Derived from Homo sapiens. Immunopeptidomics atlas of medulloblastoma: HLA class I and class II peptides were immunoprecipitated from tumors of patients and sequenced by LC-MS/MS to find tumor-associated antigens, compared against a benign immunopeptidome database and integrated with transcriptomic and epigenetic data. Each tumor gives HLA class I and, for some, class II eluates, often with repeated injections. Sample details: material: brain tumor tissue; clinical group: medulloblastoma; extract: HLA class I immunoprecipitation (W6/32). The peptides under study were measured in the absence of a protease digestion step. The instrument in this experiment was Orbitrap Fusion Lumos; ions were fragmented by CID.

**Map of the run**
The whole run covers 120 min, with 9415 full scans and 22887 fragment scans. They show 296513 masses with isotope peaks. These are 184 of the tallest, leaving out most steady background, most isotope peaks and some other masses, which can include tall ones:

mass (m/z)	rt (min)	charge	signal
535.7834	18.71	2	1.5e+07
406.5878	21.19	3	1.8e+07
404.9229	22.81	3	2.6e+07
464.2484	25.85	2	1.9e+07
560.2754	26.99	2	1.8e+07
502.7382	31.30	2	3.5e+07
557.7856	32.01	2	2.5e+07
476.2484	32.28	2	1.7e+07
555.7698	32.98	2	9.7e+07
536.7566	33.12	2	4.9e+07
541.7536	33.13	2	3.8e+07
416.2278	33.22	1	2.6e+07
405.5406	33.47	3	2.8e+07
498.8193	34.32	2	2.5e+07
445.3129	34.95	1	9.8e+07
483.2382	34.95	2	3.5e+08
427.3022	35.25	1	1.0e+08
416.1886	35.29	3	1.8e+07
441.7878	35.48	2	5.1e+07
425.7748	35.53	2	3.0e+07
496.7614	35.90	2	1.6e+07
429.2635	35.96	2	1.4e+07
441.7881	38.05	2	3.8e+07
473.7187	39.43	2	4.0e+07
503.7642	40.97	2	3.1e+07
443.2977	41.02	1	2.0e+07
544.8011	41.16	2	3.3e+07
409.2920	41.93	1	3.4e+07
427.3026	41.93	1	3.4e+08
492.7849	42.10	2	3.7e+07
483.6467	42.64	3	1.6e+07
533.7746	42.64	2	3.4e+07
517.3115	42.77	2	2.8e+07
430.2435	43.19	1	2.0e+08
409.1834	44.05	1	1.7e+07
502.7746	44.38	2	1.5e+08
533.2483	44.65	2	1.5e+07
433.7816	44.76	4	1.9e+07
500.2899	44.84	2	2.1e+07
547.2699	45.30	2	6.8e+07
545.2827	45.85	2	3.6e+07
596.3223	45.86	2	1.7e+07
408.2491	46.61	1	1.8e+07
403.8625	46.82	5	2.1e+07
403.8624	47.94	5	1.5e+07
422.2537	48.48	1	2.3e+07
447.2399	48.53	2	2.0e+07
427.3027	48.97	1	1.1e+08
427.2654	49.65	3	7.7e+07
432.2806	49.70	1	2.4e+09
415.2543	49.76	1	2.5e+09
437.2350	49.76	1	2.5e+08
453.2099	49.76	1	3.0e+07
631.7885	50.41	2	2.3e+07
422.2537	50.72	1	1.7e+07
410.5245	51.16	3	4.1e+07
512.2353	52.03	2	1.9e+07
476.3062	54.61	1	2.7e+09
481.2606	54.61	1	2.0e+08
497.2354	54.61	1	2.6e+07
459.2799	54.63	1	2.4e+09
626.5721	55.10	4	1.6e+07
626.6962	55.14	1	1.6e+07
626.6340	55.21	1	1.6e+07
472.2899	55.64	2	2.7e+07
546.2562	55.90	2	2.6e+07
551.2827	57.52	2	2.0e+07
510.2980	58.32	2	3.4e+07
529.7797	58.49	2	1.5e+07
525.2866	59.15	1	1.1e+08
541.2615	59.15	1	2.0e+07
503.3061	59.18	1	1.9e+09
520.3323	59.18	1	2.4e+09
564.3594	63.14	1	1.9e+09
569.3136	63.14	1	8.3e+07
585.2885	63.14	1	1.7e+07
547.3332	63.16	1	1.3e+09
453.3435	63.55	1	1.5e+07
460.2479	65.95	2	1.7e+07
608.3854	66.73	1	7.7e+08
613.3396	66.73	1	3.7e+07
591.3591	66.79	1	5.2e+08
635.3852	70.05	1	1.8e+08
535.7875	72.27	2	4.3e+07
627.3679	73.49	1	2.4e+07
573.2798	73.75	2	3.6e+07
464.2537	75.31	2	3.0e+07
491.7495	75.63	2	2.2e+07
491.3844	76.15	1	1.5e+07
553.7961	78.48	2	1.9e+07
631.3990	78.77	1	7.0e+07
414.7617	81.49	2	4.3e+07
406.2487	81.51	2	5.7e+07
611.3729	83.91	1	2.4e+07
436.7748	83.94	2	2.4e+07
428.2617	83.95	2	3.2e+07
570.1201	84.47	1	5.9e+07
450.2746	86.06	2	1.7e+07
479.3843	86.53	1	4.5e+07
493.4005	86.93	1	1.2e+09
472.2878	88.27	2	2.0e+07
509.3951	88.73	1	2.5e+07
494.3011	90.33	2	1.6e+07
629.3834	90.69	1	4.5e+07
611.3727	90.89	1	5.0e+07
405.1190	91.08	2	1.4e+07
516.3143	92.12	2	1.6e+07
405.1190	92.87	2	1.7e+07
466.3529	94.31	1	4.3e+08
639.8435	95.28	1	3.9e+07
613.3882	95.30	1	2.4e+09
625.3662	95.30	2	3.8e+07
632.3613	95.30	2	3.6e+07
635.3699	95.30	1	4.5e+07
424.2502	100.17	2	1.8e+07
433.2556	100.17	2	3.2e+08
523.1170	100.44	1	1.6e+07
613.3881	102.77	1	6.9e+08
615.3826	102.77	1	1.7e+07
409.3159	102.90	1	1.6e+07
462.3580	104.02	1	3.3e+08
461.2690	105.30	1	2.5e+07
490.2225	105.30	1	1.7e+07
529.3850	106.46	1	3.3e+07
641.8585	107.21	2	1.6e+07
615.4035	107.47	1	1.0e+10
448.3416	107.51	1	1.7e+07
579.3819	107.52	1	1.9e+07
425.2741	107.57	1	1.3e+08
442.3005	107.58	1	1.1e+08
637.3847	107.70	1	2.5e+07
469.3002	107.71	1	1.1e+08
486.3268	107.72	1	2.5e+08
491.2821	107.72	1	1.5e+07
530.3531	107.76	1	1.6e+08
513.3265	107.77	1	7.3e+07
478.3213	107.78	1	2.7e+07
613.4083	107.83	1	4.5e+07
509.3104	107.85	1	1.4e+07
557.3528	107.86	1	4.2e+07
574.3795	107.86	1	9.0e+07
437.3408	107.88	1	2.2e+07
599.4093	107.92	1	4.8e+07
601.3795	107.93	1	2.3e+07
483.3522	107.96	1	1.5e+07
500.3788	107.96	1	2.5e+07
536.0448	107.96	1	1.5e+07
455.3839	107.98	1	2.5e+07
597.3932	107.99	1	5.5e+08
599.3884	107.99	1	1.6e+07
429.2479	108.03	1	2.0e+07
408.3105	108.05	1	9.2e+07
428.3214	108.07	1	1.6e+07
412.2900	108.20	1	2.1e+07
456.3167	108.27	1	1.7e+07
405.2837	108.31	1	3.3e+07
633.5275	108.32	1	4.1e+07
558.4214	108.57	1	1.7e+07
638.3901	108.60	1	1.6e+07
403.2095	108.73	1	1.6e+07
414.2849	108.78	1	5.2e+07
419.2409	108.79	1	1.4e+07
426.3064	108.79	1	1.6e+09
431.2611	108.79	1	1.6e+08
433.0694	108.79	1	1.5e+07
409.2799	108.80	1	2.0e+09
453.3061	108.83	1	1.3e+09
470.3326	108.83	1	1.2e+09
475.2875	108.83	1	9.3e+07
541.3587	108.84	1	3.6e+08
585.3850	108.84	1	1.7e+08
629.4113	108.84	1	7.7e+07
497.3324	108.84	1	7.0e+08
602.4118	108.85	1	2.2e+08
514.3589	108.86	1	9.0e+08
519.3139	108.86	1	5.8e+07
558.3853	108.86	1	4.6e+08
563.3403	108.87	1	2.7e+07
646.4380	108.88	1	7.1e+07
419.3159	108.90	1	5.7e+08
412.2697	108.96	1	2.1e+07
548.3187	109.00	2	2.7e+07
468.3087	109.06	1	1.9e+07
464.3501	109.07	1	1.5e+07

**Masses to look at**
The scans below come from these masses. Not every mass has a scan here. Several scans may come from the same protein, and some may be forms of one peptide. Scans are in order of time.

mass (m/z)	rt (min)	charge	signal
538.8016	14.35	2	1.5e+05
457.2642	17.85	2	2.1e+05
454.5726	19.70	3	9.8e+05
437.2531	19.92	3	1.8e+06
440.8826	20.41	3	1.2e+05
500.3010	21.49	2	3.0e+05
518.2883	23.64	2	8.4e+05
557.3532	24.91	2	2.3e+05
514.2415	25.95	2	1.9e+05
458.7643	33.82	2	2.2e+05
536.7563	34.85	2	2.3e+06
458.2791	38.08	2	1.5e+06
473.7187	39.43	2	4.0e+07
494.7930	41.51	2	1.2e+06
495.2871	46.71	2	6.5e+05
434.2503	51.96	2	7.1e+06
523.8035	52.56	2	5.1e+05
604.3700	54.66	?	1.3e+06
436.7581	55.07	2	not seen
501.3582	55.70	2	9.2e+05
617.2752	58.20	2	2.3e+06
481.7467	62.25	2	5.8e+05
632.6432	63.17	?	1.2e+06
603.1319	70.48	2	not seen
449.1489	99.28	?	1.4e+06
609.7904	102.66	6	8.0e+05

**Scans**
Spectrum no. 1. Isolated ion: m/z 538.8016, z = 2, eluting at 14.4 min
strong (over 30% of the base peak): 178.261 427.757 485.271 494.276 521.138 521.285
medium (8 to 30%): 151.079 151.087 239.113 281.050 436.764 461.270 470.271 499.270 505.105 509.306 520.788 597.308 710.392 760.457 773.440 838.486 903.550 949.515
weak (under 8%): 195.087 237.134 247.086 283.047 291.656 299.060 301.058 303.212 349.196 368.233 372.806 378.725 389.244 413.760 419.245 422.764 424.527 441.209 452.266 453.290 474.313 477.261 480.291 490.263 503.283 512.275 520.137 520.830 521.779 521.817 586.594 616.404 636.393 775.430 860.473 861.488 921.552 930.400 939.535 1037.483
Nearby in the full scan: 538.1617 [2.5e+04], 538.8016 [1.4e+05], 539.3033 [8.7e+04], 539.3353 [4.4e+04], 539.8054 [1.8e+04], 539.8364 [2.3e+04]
Rank 1: HTKIRHVDA
Probability correct: 0.99
Interpreted peaks:
| m/z | ion |
|---|---|
| 237.134 | internal-HV |
| 239.113 | b2 |
| 349.196 | b3-H2O |
| 427.757 | b7-H2O(2+) |
| 436.764 | b7(2+) |
| 441.209 | y4 |
| 461.270 | y8-H2O(2+) |
| 470.271 | y8(2+) |
| 480.291 | b4 |
| 485.271 | b8-H2O(2+) |
| 494.276 | b8(2+) |
| 597.308 | y5 |
| 636.393 | b5 |
| 710.392 | y6 |
| 838.486 | y7 |
| 939.535 | y8 |

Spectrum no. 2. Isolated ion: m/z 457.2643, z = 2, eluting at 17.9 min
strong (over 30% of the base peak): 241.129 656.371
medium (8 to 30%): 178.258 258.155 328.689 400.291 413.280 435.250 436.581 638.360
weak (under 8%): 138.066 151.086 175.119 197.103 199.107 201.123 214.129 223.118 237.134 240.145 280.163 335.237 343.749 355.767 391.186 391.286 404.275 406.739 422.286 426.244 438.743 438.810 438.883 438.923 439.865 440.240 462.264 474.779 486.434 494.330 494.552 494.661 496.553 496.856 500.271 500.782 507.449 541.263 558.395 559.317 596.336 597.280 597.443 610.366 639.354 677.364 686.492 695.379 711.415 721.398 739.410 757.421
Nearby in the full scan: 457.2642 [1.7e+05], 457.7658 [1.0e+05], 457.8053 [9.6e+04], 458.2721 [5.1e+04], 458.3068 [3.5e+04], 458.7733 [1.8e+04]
Rank 1: TRPPSVTR
Probability correct: 0.99
Interpreted peaks:
| m/z | ion |
|---|---|
| 175.119 | y1 |
| 201.123 | internal-VT |
| 240.145 | b2-H2O |
| 241.129 | b2-NH3 |
| 258.155 | b2 |
| 280.163 | y5(2+) |
| 328.689 | y6(2+) |
| 406.739 | y7(2+) |
| 462.264 | y4 |
| 559.317 | y5 |
| 610.366 | a6 |
| 638.360 | b6 |
| 656.371 | y6 |
| 711.415 | a7 |
| 721.398 | b7-H2O |
| 739.410 | b7 |

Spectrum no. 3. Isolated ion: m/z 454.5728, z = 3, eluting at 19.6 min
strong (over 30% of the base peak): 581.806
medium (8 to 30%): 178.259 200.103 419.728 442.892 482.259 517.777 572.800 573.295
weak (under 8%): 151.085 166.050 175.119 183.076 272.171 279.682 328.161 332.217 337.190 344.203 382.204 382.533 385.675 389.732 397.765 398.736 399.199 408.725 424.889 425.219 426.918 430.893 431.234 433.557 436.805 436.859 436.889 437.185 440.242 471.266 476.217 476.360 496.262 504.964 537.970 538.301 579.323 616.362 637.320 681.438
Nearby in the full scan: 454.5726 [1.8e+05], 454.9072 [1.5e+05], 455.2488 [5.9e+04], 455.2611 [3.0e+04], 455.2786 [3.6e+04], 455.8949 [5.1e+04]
Rank 1: AQQAFEEARRR
Probability correct: 0.99
Interpreted peaks:
| m/z | ion |
|---|---|
| 175.119 | y1 |
| 183.076 | b2-NH3 |
| 200.103 | b2 |
| 279.682 | y4(2+) |
| 328.161 | b3 |
| 344.203 | y5(2+) |
| 399.199 | b4 |
| 408.725 | y6(2+) |
| 430.893 | y10(3+) |
| 482.259 | y7(2+) |
| 517.777 | y8(2+) |
| 572.800 | y9-H2O(2+) |
| 573.295 | y9-NH3(2+) |
| 581.806 | y9(2+) |
| 637.320 | y10-NH3(2+) |

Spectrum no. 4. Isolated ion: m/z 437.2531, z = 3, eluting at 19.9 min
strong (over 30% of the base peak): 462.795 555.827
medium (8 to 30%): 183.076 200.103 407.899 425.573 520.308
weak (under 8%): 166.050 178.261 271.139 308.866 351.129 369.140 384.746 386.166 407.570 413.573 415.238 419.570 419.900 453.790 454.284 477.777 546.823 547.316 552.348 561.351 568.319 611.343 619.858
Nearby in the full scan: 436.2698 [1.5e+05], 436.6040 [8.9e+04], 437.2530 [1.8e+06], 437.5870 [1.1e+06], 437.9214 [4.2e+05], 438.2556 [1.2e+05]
Rank 1: AQADPLVRRQR
Probability correct: 0.99
Interpreted peaks:
| m/z | ion |
|---|---|
| 183.076 | b2-NH3 |
| 200.103 | b2 |
| 271.139 | b3 |
| 369.140 | b4-NH3 |
| 386.166 | b4 |
| 413.573 | y10(3+) |
| 454.284 | y7-NH3(2+) |
| 462.795 | y7(2+) |
| 520.308 | y8(2+) |
| 546.823 | y9-H2O(2+) |
| 547.316 | y9-NH3(2+) |
| 555.827 | y9(2+) |
| 568.319 | b10(2+) |
| 611.343 | y10-NH3(2+) |
| 619.858 | y10(2+) |

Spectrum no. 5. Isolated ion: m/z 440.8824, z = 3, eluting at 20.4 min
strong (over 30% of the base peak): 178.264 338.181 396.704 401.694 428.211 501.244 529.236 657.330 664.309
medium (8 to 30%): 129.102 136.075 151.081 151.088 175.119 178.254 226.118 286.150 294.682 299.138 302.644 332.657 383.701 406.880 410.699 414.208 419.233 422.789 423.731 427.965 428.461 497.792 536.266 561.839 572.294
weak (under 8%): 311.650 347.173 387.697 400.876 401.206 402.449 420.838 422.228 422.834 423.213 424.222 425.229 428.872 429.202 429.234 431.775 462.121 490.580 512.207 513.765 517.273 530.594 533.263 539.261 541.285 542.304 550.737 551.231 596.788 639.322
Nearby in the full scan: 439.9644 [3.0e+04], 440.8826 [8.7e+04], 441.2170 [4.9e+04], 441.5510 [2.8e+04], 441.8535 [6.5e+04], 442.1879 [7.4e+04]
Rank 1: REQDKYYYR
Probability correct: 0.99
Interpreted peaks:
| m/z | ion |
|---|---|
| 136.075 | imm(Y) |
| 175.119 | y1 |
| 286.150 | b2 |
| 332.657 | y4(2+) |
| 338.181 | y2 |
| 396.704 | y5(2+) |
| 401.694 | b6-H2O(2+) |
| 410.699 | b6(2+) |
| 414.208 | b3 |
| 501.244 | y3 |
| 512.207 | b4-NH3 |
| 529.236 | b4 |
| 639.322 | b5-H2O |
| 657.330 | b5 |
| 664.309 | y4 |

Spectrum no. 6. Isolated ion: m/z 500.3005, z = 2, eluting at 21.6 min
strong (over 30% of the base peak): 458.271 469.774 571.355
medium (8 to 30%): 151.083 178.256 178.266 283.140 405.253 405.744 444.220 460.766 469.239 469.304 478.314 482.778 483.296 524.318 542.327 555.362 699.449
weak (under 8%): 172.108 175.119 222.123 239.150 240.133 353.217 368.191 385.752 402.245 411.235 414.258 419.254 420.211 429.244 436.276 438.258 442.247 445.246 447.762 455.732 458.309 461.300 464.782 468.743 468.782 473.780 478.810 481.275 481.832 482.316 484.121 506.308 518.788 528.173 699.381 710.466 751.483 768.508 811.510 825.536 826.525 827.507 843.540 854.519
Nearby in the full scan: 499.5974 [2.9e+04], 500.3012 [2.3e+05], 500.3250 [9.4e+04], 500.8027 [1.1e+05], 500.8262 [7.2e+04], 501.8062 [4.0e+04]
Rank 1: ATQKLPVSR
Probability correct: 0.99
Interpreted peaks:
| m/z | ion |
|---|---|
| 175.119 | y1 |
| 283.140 | b3-H2O |
| 405.253 | y7-H2O(2+) |
| 405.744 | y7-NH3(2+) |
| 411.235 | b4-H2O |
| 414.258 | y7(2+) |
| 429.244 | b4 |
| 458.271 | y4 |
| 464.782 | y8(2+) |
| 524.318 | b5-H2O |
| 542.327 | b5 |
| 571.355 | y5 |
| 699.449 | y6 |
| 827.507 | y7 |

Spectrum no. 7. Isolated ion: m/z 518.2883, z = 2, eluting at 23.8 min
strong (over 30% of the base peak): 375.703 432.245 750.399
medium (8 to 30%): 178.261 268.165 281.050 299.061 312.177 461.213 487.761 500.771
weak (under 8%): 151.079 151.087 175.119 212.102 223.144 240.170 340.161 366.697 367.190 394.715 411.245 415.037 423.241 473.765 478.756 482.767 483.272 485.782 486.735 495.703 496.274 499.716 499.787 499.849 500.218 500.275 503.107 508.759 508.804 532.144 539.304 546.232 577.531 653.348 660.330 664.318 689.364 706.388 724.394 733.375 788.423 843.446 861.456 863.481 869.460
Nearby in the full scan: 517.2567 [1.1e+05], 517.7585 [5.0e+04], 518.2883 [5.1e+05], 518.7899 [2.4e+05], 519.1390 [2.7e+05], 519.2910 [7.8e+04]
Rank 1: ATLPNQVHR
Probability correct: 0.99
Interpreted peaks:
| m/z | ion |
|---|---|
| 175.119 | y1 |
| 212.102 | internal-PN |
| 268.165 | b3-H2O |
| 312.177 | y2 |
| 340.161 | internal-PNQ |
| 367.190 | y6-NH3(2+) |
| 375.703 | y6(2+) |
| 411.245 | y3 |
| 432.245 | y7(2+) |
| 473.765 | y8-H2O(2+) |
| 482.767 | y8(2+) |
| 483.272 | y8(2+) iso1 |
| 539.304 | y4 |
| 653.348 | y5 |
| 706.388 | b7-H2O |
| 724.394 | b7 |
| 733.375 | y6-NH3 |
| 750.399 | y6 |
| 843.446 | b8-H2O |
| 861.456 | b8 |
| 863.481 | y7 |

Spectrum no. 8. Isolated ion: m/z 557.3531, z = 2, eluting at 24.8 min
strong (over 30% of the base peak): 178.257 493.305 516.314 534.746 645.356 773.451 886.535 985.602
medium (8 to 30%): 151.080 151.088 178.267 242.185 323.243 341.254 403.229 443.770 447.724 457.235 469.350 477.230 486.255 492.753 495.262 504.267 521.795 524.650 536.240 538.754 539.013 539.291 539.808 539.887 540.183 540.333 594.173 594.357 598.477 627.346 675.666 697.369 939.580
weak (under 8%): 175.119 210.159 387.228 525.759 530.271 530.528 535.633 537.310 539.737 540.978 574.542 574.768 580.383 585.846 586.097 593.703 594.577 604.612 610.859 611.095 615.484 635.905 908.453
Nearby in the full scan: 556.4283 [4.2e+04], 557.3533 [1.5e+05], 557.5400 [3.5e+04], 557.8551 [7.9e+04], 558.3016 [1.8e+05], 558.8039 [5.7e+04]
Rank 1: KVLKEIVER
Probability correct: 0.99
Interpreted peaks:
| m/z | ion |
|---|---|
| 175.119 | y1 |
| 210.159 | b2-H2O |
| 242.185 | internal-LK |
| 323.243 | b3-H2O |
| 341.254 | b3 |
| 387.228 | y6(2+) |
| 403.229 | y3 |
| 443.770 | y7(2+) |
| 469.350 | b4 |
| 493.305 | y8(2+) |
| 516.314 | y4 |
| 580.383 | b5-H2O |
| 627.346 | y5-H2O |
| 645.356 | y5 |
| 773.451 | y6 |
| 886.535 | y7 |
| 939.580 | b8 |
| 985.602 | y8 |

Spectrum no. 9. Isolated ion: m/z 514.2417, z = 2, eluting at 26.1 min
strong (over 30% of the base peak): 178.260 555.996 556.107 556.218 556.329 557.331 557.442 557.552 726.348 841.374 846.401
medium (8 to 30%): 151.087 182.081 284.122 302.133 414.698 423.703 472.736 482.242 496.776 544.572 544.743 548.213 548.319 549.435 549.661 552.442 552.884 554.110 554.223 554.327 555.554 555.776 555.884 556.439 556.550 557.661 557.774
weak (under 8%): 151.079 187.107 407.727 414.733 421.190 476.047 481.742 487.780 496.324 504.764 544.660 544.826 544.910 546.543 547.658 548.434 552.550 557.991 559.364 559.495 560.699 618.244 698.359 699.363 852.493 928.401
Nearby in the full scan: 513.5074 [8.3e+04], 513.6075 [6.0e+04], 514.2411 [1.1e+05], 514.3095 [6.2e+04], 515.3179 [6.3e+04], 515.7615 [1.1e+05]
Rank 1: VSDPKATM[+15.9949]Y
Probability correct: 0.99
Interpreted peaks:
| m/z | ion |
|---|---|
| 182.081 | y1 |
| 187.107 | b2 |
| 284.122 | b3-H2O |
| 302.133 | b3 |
| 414.698 | b8-H2O(2+) |
| 421.190 | y7(2+) |
| 423.703 | b8(2+) |
| 482.242 | precursor-CH4SO(2+) |
| 699.363 | b7 |
| 726.348 | y6 |
| 841.374 | y7 |
| 846.401 | b8 |
| 928.401 | y8 |

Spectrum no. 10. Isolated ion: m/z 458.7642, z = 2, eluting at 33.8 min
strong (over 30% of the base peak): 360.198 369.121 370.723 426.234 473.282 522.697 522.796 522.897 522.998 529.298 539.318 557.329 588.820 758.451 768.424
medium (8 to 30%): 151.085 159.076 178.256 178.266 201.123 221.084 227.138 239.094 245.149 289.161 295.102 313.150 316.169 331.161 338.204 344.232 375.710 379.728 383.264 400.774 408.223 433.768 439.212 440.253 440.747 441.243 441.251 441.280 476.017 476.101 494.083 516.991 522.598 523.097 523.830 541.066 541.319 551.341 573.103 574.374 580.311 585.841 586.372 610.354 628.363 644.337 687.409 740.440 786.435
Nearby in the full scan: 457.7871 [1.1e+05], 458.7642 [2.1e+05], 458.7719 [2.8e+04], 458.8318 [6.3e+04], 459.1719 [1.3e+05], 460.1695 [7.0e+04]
Rank 1: SAATLLANR
Probability correct: 0.95
Interpreted peaks:
| m/z | ion |
|---|---|
| 159.076 | b2 |
| 289.161 | y2 |
| 313.150 | b4-H2O |
| 331.161 | b4 |
| 360.198 | y3 |
| 370.723 | y7-H2O(2+) |
| 379.728 | y7(2+) |
| 426.234 | b5-H2O |
| 473.282 | y4 |
| 539.318 | b6-H2O |
| 557.329 | b6 |
| 610.354 | b7-H2O |
| 628.363 | b7 |
| 687.409 | y6 |
| 740.440 | y7-H2O |
| 758.451 | y7 |

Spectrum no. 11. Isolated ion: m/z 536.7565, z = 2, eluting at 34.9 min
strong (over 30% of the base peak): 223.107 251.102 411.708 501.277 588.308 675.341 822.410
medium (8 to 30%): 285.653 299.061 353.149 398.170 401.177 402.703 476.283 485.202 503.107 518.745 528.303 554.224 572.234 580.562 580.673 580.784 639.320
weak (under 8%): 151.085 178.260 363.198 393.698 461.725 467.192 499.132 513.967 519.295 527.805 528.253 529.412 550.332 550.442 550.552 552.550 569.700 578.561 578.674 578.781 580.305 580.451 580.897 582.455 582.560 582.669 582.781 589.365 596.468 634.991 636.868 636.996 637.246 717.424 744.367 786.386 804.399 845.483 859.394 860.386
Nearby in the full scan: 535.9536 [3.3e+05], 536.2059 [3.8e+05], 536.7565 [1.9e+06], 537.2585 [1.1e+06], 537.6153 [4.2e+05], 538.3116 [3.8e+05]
Rank 1: SYFSSPTQR
Probability correct: 0.99
Interpreted peaks:
| m/z | ion |
|---|---|
| 223.107 | a2 |
| 251.102 | b2 |
| 285.653 | y5-H2O(2+) |
| 398.170 | b3 |
| 402.703 | y7-H2O(2+) |
| 411.708 | y7(2+) |
| 467.192 | b4-H2O |
| 485.202 | b4 |
| 501.277 | y4 |
| 554.224 | b5-H2O |
| 572.234 | b5 |
| 588.308 | y5 |
| 675.341 | y6 |
| 804.399 | y7-H2O |
| 822.410 | y7 |

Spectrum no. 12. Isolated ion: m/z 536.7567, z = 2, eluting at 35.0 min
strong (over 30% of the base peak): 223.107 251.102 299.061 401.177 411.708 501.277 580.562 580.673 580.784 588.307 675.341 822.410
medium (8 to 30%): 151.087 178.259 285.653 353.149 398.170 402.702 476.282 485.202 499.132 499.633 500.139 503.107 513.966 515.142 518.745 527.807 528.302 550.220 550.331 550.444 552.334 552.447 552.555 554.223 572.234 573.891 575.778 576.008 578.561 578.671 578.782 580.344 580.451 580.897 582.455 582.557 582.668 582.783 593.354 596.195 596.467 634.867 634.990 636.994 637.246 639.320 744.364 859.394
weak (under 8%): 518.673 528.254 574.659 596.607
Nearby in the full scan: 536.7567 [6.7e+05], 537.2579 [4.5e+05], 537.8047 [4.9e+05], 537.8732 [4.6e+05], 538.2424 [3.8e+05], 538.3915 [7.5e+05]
Same precursor as scan 11 and at about the same time. Shared peaks include scan 11's b3, b4, b5, y4, y5, y6, y7 and y7(2+).
Rank 1: SYFSSPTQR
Probability correct: 0.99
Interpreted peaks:
| m/z | ion |
|---|---|
| 223.107 | a2 |
| 251.102 | b2 |
| 285.653 | y5-H2O(2+) |
| 398.170 | b3 |
| 402.702 | y7-H2O(2+) |
| 411.708 | y7(2+) |
| 485.202 | b4 |
| 501.277 | y4 |
| 554.223 | b5-H2O |
| 572.234 | b5 |
| 588.307 | y5 |
| 675.341 | y6 |
| 822.410 | y7 |

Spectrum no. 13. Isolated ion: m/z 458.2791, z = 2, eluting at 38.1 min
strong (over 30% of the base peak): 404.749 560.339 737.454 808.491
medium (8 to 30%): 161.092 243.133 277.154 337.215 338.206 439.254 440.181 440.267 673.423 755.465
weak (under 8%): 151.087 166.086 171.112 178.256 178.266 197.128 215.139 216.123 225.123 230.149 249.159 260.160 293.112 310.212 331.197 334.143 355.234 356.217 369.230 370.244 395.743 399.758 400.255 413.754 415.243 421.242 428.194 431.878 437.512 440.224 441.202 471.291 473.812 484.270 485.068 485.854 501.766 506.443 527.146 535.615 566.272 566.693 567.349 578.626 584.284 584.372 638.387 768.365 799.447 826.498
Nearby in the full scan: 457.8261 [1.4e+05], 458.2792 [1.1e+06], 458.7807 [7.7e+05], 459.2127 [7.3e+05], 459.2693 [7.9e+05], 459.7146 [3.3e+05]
Rank 1: ELITKAVAA
Probability correct: 0.99
Interpreted peaks:
| m/z | ion |
|---|---|
| 161.092 | y2 |
| 171.112 | internal-AV |
| 215.139 | a2 |
| 225.123 | b2-H2O |
| 230.149 | y5(2+) |
| 243.133 | b2 |
| 260.160 | y3 |
| 331.197 | y4 |
| 337.215 | y7(2+) |
| 338.206 | b3-H2O |
| 356.217 | b3 |
| 369.230 | b7-H2O(2+) |
| 370.244 | internal-KAVA |
| 400.255 | internal-TKAV |
| 404.749 | b8-H2O(2+) |
| 413.754 | b8(2+) |
| 439.254 | b4-H2O |
| 560.339 | y6 |
| 567.349 | b5-H2O |
| 638.387 | b6-H2O |
| 673.423 | y7 |
| 737.454 | b7-H2O |
| 755.465 | b7 |
| 808.491 | b8-H2O |
| 826.498 | b8 |

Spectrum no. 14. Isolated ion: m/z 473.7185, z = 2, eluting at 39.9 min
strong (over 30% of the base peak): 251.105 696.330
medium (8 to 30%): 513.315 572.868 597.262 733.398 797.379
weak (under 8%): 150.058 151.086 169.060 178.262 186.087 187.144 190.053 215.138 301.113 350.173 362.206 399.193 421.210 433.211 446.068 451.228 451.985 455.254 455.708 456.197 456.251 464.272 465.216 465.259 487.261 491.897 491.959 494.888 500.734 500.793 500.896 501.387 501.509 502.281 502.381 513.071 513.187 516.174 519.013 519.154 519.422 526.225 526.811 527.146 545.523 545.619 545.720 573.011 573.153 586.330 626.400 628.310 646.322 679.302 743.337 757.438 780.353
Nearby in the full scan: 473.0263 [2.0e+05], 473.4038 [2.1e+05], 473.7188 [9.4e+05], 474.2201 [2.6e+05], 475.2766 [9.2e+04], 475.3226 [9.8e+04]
Rank 1: NADPQAVTM
Probability correct: 0.99
Interpreted peaks:
| m/z | ion |
|---|---|
| 150.058 | y1 |
| 169.060 | b2-NH3 |
| 186.087 | b2 |
| 251.105 | y2 |
| 301.113 | b3 |
| 350.173 | y3 |
| 421.210 | y4 |
| 526.225 | b5 |
| 597.262 | b6 |
| 628.310 | y6-H2O |
| 646.322 | y6 |
| 679.302 | b7-NH3 |
| 696.330 | b7 |
| 743.337 | y7-H2O |
| 780.353 | b8-NH3 |
| 797.379 | b8 |

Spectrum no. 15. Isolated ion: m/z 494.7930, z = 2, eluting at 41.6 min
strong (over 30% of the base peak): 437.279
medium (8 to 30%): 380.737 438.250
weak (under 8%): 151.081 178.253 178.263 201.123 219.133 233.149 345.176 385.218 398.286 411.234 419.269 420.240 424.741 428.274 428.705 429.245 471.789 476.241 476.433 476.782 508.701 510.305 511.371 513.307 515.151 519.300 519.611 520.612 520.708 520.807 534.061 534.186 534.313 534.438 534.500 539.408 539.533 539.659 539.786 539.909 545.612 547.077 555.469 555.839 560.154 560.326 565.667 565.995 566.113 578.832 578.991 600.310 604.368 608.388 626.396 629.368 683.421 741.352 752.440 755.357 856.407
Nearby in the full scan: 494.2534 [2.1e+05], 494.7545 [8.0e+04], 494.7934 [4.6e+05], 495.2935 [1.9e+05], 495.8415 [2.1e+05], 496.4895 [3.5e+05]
Rank 1: DLRKLGSSL
Probability correct: 0.99
Interpreted peaks:
| m/z | ion |
|---|---|
| 201.123 | a2 |
| 219.133 | y2 |
| 345.176 | y4-H2O |
| 380.737 | y7(2+) |
| 385.218 | b3 |
| 398.286 | internal-LRK |
| 420.240 | b8-H2O(2+) |
| 428.274 | y8-H2O(2+) |
| 429.245 | b8(2+) |
| 437.279 | y8(2+) |
| 511.371 | internal-LRKL |
| 513.307 | b4 |
| 604.368 | y6 |
| 608.388 | b5-H2O |
| 626.396 | b5 |
| 683.421 | b6 |
| 752.440 | b7-H2O |

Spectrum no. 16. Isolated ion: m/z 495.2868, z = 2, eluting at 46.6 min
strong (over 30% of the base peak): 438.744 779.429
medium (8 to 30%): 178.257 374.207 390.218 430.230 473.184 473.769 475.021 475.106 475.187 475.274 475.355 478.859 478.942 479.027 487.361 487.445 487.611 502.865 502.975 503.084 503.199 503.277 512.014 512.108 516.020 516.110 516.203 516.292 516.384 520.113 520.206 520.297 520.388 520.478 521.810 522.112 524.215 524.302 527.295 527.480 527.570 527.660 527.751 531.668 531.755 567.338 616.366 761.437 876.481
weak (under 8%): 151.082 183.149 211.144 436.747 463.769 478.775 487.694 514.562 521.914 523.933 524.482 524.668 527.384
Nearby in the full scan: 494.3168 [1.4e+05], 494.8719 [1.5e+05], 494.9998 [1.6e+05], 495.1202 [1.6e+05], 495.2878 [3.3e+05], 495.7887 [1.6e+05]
Rank 1: LPYIKQEV
Probability correct: 0.90
Interpreted peaks:
| m/z | ion |
|---|---|
| 183.149 | a2 |
| 211.144 | b2 |
| 374.207 | b3 |
| 390.218 | y6(2+) |
| 430.230 | y7-NH3(2+) |
| 436.747 | b7(2+) |
| 438.744 | y7(2+) |
| 503.277 | y4 |
| 616.366 | y5 |
| 779.429 | y6 |
| 876.481 | y7 |

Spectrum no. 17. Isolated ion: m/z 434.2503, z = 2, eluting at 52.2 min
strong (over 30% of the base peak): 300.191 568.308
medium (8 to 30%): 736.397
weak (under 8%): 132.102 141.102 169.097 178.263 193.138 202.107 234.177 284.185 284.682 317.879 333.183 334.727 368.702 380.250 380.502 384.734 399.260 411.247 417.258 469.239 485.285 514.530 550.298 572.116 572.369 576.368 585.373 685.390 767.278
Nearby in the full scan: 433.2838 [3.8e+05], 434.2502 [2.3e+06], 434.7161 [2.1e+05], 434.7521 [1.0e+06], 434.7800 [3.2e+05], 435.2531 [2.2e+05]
Rank 1: VPQSGVPAL
Probability correct: 0.60
Could also be: VPGAGSVPAI, 0.30
Interpreted peaks for the first candidate:
| m/z | ion |
|---|---|
| 132.102 | y1 |
| 141.102 | internal-PA-CO |
| 169.097 | internal-PA |
| 300.191 | y3 |
| 399.260 | y4 |
| 469.239 | b5 |
| 550.298 | b6-H2O |
| 568.308 | b6 |
| 736.397 | b8 |

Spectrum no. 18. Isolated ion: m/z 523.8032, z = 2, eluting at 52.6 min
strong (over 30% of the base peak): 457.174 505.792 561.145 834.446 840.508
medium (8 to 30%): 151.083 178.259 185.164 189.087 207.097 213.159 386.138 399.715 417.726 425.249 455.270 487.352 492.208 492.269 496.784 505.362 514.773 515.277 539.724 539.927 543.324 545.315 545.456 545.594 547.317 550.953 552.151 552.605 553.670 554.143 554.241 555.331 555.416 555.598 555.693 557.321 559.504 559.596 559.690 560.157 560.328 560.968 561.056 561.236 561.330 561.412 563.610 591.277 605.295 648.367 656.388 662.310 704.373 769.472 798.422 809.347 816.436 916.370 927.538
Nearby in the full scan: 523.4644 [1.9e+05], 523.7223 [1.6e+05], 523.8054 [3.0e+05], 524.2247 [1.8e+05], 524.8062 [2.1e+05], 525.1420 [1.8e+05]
Rank 1: VLWTRIAST
Probability correct: 0.99
Interpreted peaks:
| m/z | ion |
|---|---|
| 185.164 | a2 |
| 189.087 | y2-H2O |
| 207.097 | y2 |
| 213.159 | b2 |
| 417.726 | y7(2+) |
| 455.270 | b8-H2O(2+) |
| 547.317 | y5 |
| 557.321 | internal-LWTR |
| 648.367 | y6 |
| 656.388 | b5 |
| 769.472 | b6 |
| 816.436 | y7-H2O |
| 834.446 | y7 |
| 840.508 | b7 |
| 927.538 | b8 |

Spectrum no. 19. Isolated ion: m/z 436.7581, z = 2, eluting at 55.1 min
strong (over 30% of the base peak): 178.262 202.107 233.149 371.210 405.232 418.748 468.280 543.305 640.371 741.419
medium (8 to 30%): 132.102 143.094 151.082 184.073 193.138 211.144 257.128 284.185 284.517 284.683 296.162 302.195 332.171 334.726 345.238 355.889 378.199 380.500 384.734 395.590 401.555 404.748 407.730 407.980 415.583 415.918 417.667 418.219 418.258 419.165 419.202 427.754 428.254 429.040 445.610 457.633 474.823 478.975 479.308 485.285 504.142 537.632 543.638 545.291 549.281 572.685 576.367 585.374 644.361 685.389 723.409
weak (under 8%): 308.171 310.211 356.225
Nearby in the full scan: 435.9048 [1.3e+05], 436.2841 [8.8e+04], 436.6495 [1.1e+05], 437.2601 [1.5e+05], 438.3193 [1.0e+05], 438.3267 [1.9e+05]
Rank 1: LPVGTTATL
Probability correct: 0.80
Could also be: PLKETATI, 0.15
Interpreted peaks for the first candidate:
| m/z | ion |
|---|---|
| 132.102 | y1 |
| 211.144 | b2 |
| 233.149 | y2 |
| 310.211 | b3 |
| 405.232 | y4 |
| 427.754 | precursor-H2O(2+) |
| 468.280 | b5 |
| 545.291 | y6-H2O |
| 640.371 | b7 |
| 644.361 | y7-H2O |
| 723.409 | b8-H2O |
| 741.419 | b8 |

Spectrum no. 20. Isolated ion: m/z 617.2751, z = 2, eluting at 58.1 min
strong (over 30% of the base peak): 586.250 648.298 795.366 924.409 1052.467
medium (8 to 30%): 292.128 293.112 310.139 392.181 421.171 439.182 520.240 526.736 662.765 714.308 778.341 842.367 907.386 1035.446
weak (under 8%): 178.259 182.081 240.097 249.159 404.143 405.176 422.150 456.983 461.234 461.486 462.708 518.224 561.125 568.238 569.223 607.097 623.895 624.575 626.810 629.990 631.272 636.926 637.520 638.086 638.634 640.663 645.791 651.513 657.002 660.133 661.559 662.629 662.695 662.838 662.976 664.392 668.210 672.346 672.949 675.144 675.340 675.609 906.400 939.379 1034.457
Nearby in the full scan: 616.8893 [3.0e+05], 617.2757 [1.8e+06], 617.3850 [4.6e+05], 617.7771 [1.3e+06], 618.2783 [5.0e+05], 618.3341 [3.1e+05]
Rank 1: YIDQQFEQY
Probability correct: 0.99
Interpreted peaks:
| m/z | ion |
|---|---|
| 182.081 | y1 |
| 249.159 | a2 |
| 292.128 | y2-H2O |
| 293.112 | y2-NH3 |
| 310.139 | y2 |
| 392.181 | b3 |
| 405.176 | internal-QFE |
| 421.171 | y3-H2O |
| 439.182 | y3 |
| 520.240 | b4 |
| 568.238 | y4-H2O |
| 569.223 | y4-NH3 |
| 586.250 | y4 |
| 631.272 | b5-NH3 |
| 648.298 | b5 |
| 714.308 | y5 |
| 778.341 | b6-NH3 |
| 795.366 | b6 |
| 842.367 | y6 |
| 906.400 | b7-H2O |
| 907.386 | b7-NH3 |
| 924.409 | b7 |
| 939.379 | y7-H2O |
| 1034.457 | b8-H2O |
| 1035.446 | b8-NH3 |
| 1052.467 | b8 |

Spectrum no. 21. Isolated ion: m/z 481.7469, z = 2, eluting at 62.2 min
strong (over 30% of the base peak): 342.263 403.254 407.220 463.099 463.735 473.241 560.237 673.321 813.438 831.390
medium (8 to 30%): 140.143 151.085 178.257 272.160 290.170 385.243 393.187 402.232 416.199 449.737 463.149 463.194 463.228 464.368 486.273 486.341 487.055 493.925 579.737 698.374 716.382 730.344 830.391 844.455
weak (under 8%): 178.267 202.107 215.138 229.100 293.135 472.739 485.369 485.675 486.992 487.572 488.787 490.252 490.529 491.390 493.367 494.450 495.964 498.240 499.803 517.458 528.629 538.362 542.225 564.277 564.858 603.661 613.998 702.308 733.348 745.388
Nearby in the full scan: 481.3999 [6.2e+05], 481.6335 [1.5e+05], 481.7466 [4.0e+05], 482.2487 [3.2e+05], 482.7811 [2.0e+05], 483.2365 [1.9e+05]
Rank 1: MPTTELGTL
Probability correct: 0.99
Interpreted peaks:
| m/z | ion |
|---|---|
| 215.138 | y2-H2O |
| 229.100 | b2 |
| 272.160 | y3-H2O |
| 290.170 | y3 |
| 385.243 | y4-H2O |
| 403.254 | y4 |
| 472.739 | precursor-H2O(2+) |
| 542.225 | b5-H2O |
| 560.237 | b5 |
| 673.321 | b6 |
| 716.382 | y7-H2O |
| 730.344 | b7 |
| 813.438 | y8-H2O |
| 831.390 | b8 |

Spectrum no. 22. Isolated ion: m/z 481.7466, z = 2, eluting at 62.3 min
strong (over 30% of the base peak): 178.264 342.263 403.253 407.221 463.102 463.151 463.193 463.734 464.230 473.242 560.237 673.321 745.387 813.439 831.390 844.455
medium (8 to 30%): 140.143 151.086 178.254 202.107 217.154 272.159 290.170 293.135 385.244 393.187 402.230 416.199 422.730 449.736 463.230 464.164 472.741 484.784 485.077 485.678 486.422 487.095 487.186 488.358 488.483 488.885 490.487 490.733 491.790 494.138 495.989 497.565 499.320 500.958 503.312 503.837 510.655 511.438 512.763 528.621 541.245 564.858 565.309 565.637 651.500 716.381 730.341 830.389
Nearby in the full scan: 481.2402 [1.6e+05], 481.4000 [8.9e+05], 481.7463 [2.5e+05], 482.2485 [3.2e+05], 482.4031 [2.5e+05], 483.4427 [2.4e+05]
Same precursor as scan 21 and at about the same time. Shared peaks include that scan's b5, b6, b7, b8, y3 and y4.
Rank 1: MPTTELGTL
Probability correct: 0.98
Interpreted peaks:
| m/z | ion |
|---|---|
| 272.159 | y3-H2O |
| 290.170 | y3 |
| 385.244 | y4-H2O |
| 403.253 | y4 |
| 472.741 | precursor-H2O(2+) |
| 560.237 | b5 |
| 673.321 | b6 |
| 716.381 | y7-H2O |
| 730.341 | b7 |
| 813.439 | y8-H2O |
| 831.390 | b8 |

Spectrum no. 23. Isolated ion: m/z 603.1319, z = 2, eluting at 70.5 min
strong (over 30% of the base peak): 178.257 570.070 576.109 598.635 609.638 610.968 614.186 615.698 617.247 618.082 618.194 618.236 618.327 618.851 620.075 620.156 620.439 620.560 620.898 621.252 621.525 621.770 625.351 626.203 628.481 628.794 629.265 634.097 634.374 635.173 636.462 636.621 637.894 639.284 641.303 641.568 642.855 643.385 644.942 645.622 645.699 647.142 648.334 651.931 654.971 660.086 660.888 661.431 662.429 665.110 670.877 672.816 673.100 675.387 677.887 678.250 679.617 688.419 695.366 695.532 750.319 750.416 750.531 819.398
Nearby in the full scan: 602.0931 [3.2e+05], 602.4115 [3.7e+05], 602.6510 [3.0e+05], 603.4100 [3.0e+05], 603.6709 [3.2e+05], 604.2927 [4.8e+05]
Rank 1: none found

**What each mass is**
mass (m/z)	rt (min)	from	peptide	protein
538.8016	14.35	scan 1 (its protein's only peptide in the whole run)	HTKIRHVDA	G3BP1 (or a close relative) (rests on one peptide)
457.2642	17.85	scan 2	TRPPSVTR	DLGAP4
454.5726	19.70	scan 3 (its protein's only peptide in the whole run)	AQQAFEEARRR	CBFB (rests on one peptide)
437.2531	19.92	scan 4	AQADPLVRRQR	CAPRIN1
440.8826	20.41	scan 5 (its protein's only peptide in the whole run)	REQDKYYYR	PFKFB3 (rests on one peptide)
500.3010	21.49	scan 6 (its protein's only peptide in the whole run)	ATQKLPVSR	RAPH1 (rests on one peptide)
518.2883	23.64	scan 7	ATLPNQVHR	SEPTIN4 (or a close relative)
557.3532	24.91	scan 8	KVLKEIVER	CAPRIN1
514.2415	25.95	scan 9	VSDPKATM[+15.9949]Y	GABRB1
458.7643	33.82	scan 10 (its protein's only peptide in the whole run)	SAATLLANR	PINK1 (rests on one peptide)
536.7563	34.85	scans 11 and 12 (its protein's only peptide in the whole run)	SYFSSPTQR	PKHD1L1 (rests on one peptide)
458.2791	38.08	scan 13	ELITKAVAA	H1-4 (or a close relative)
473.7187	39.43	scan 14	NADPQAVTM	MAGED2
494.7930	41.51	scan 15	DLRKLGSSL	TGFBR2
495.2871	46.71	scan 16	LPYIKQEV	POLR2B
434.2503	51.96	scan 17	VPQSGVPAL (uncertain)	ATXN2L, if the peptide is right
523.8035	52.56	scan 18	VLWTRIAST	TGFBR2
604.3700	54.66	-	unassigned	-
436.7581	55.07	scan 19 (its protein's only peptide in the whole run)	LPVGTTATL (uncertain)	TECR, if the peptide is right (rests on one peptide)
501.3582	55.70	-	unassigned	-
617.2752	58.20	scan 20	YIDQQFEQY	SEPTIN4
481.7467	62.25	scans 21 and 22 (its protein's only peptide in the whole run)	MPTTELGTL	LYL1 (rests on one peptide)
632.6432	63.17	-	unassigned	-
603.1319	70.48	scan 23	unassigned	-
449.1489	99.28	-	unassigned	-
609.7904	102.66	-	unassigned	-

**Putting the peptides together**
- Scans 4 and 8: 2 peptides of Caprin-1 (CAPRIN1, Q14444). These scans cover residues 231-239 and 348-358 of its 709 residues.
- Scans 7 and 20: 2 peptides of Septin-4 (SEPTIN4, O43236). These scans cover residues 128-136 and 228-236 of its 478 residues. 1 of the peptides could also come from a close relative.
- Scans 15 and 18: 2 peptides of TGF-beta receptor type-2 (TGFBR2, P37173). These scans cover residues 15-23 and 346-354 of its 567 residues.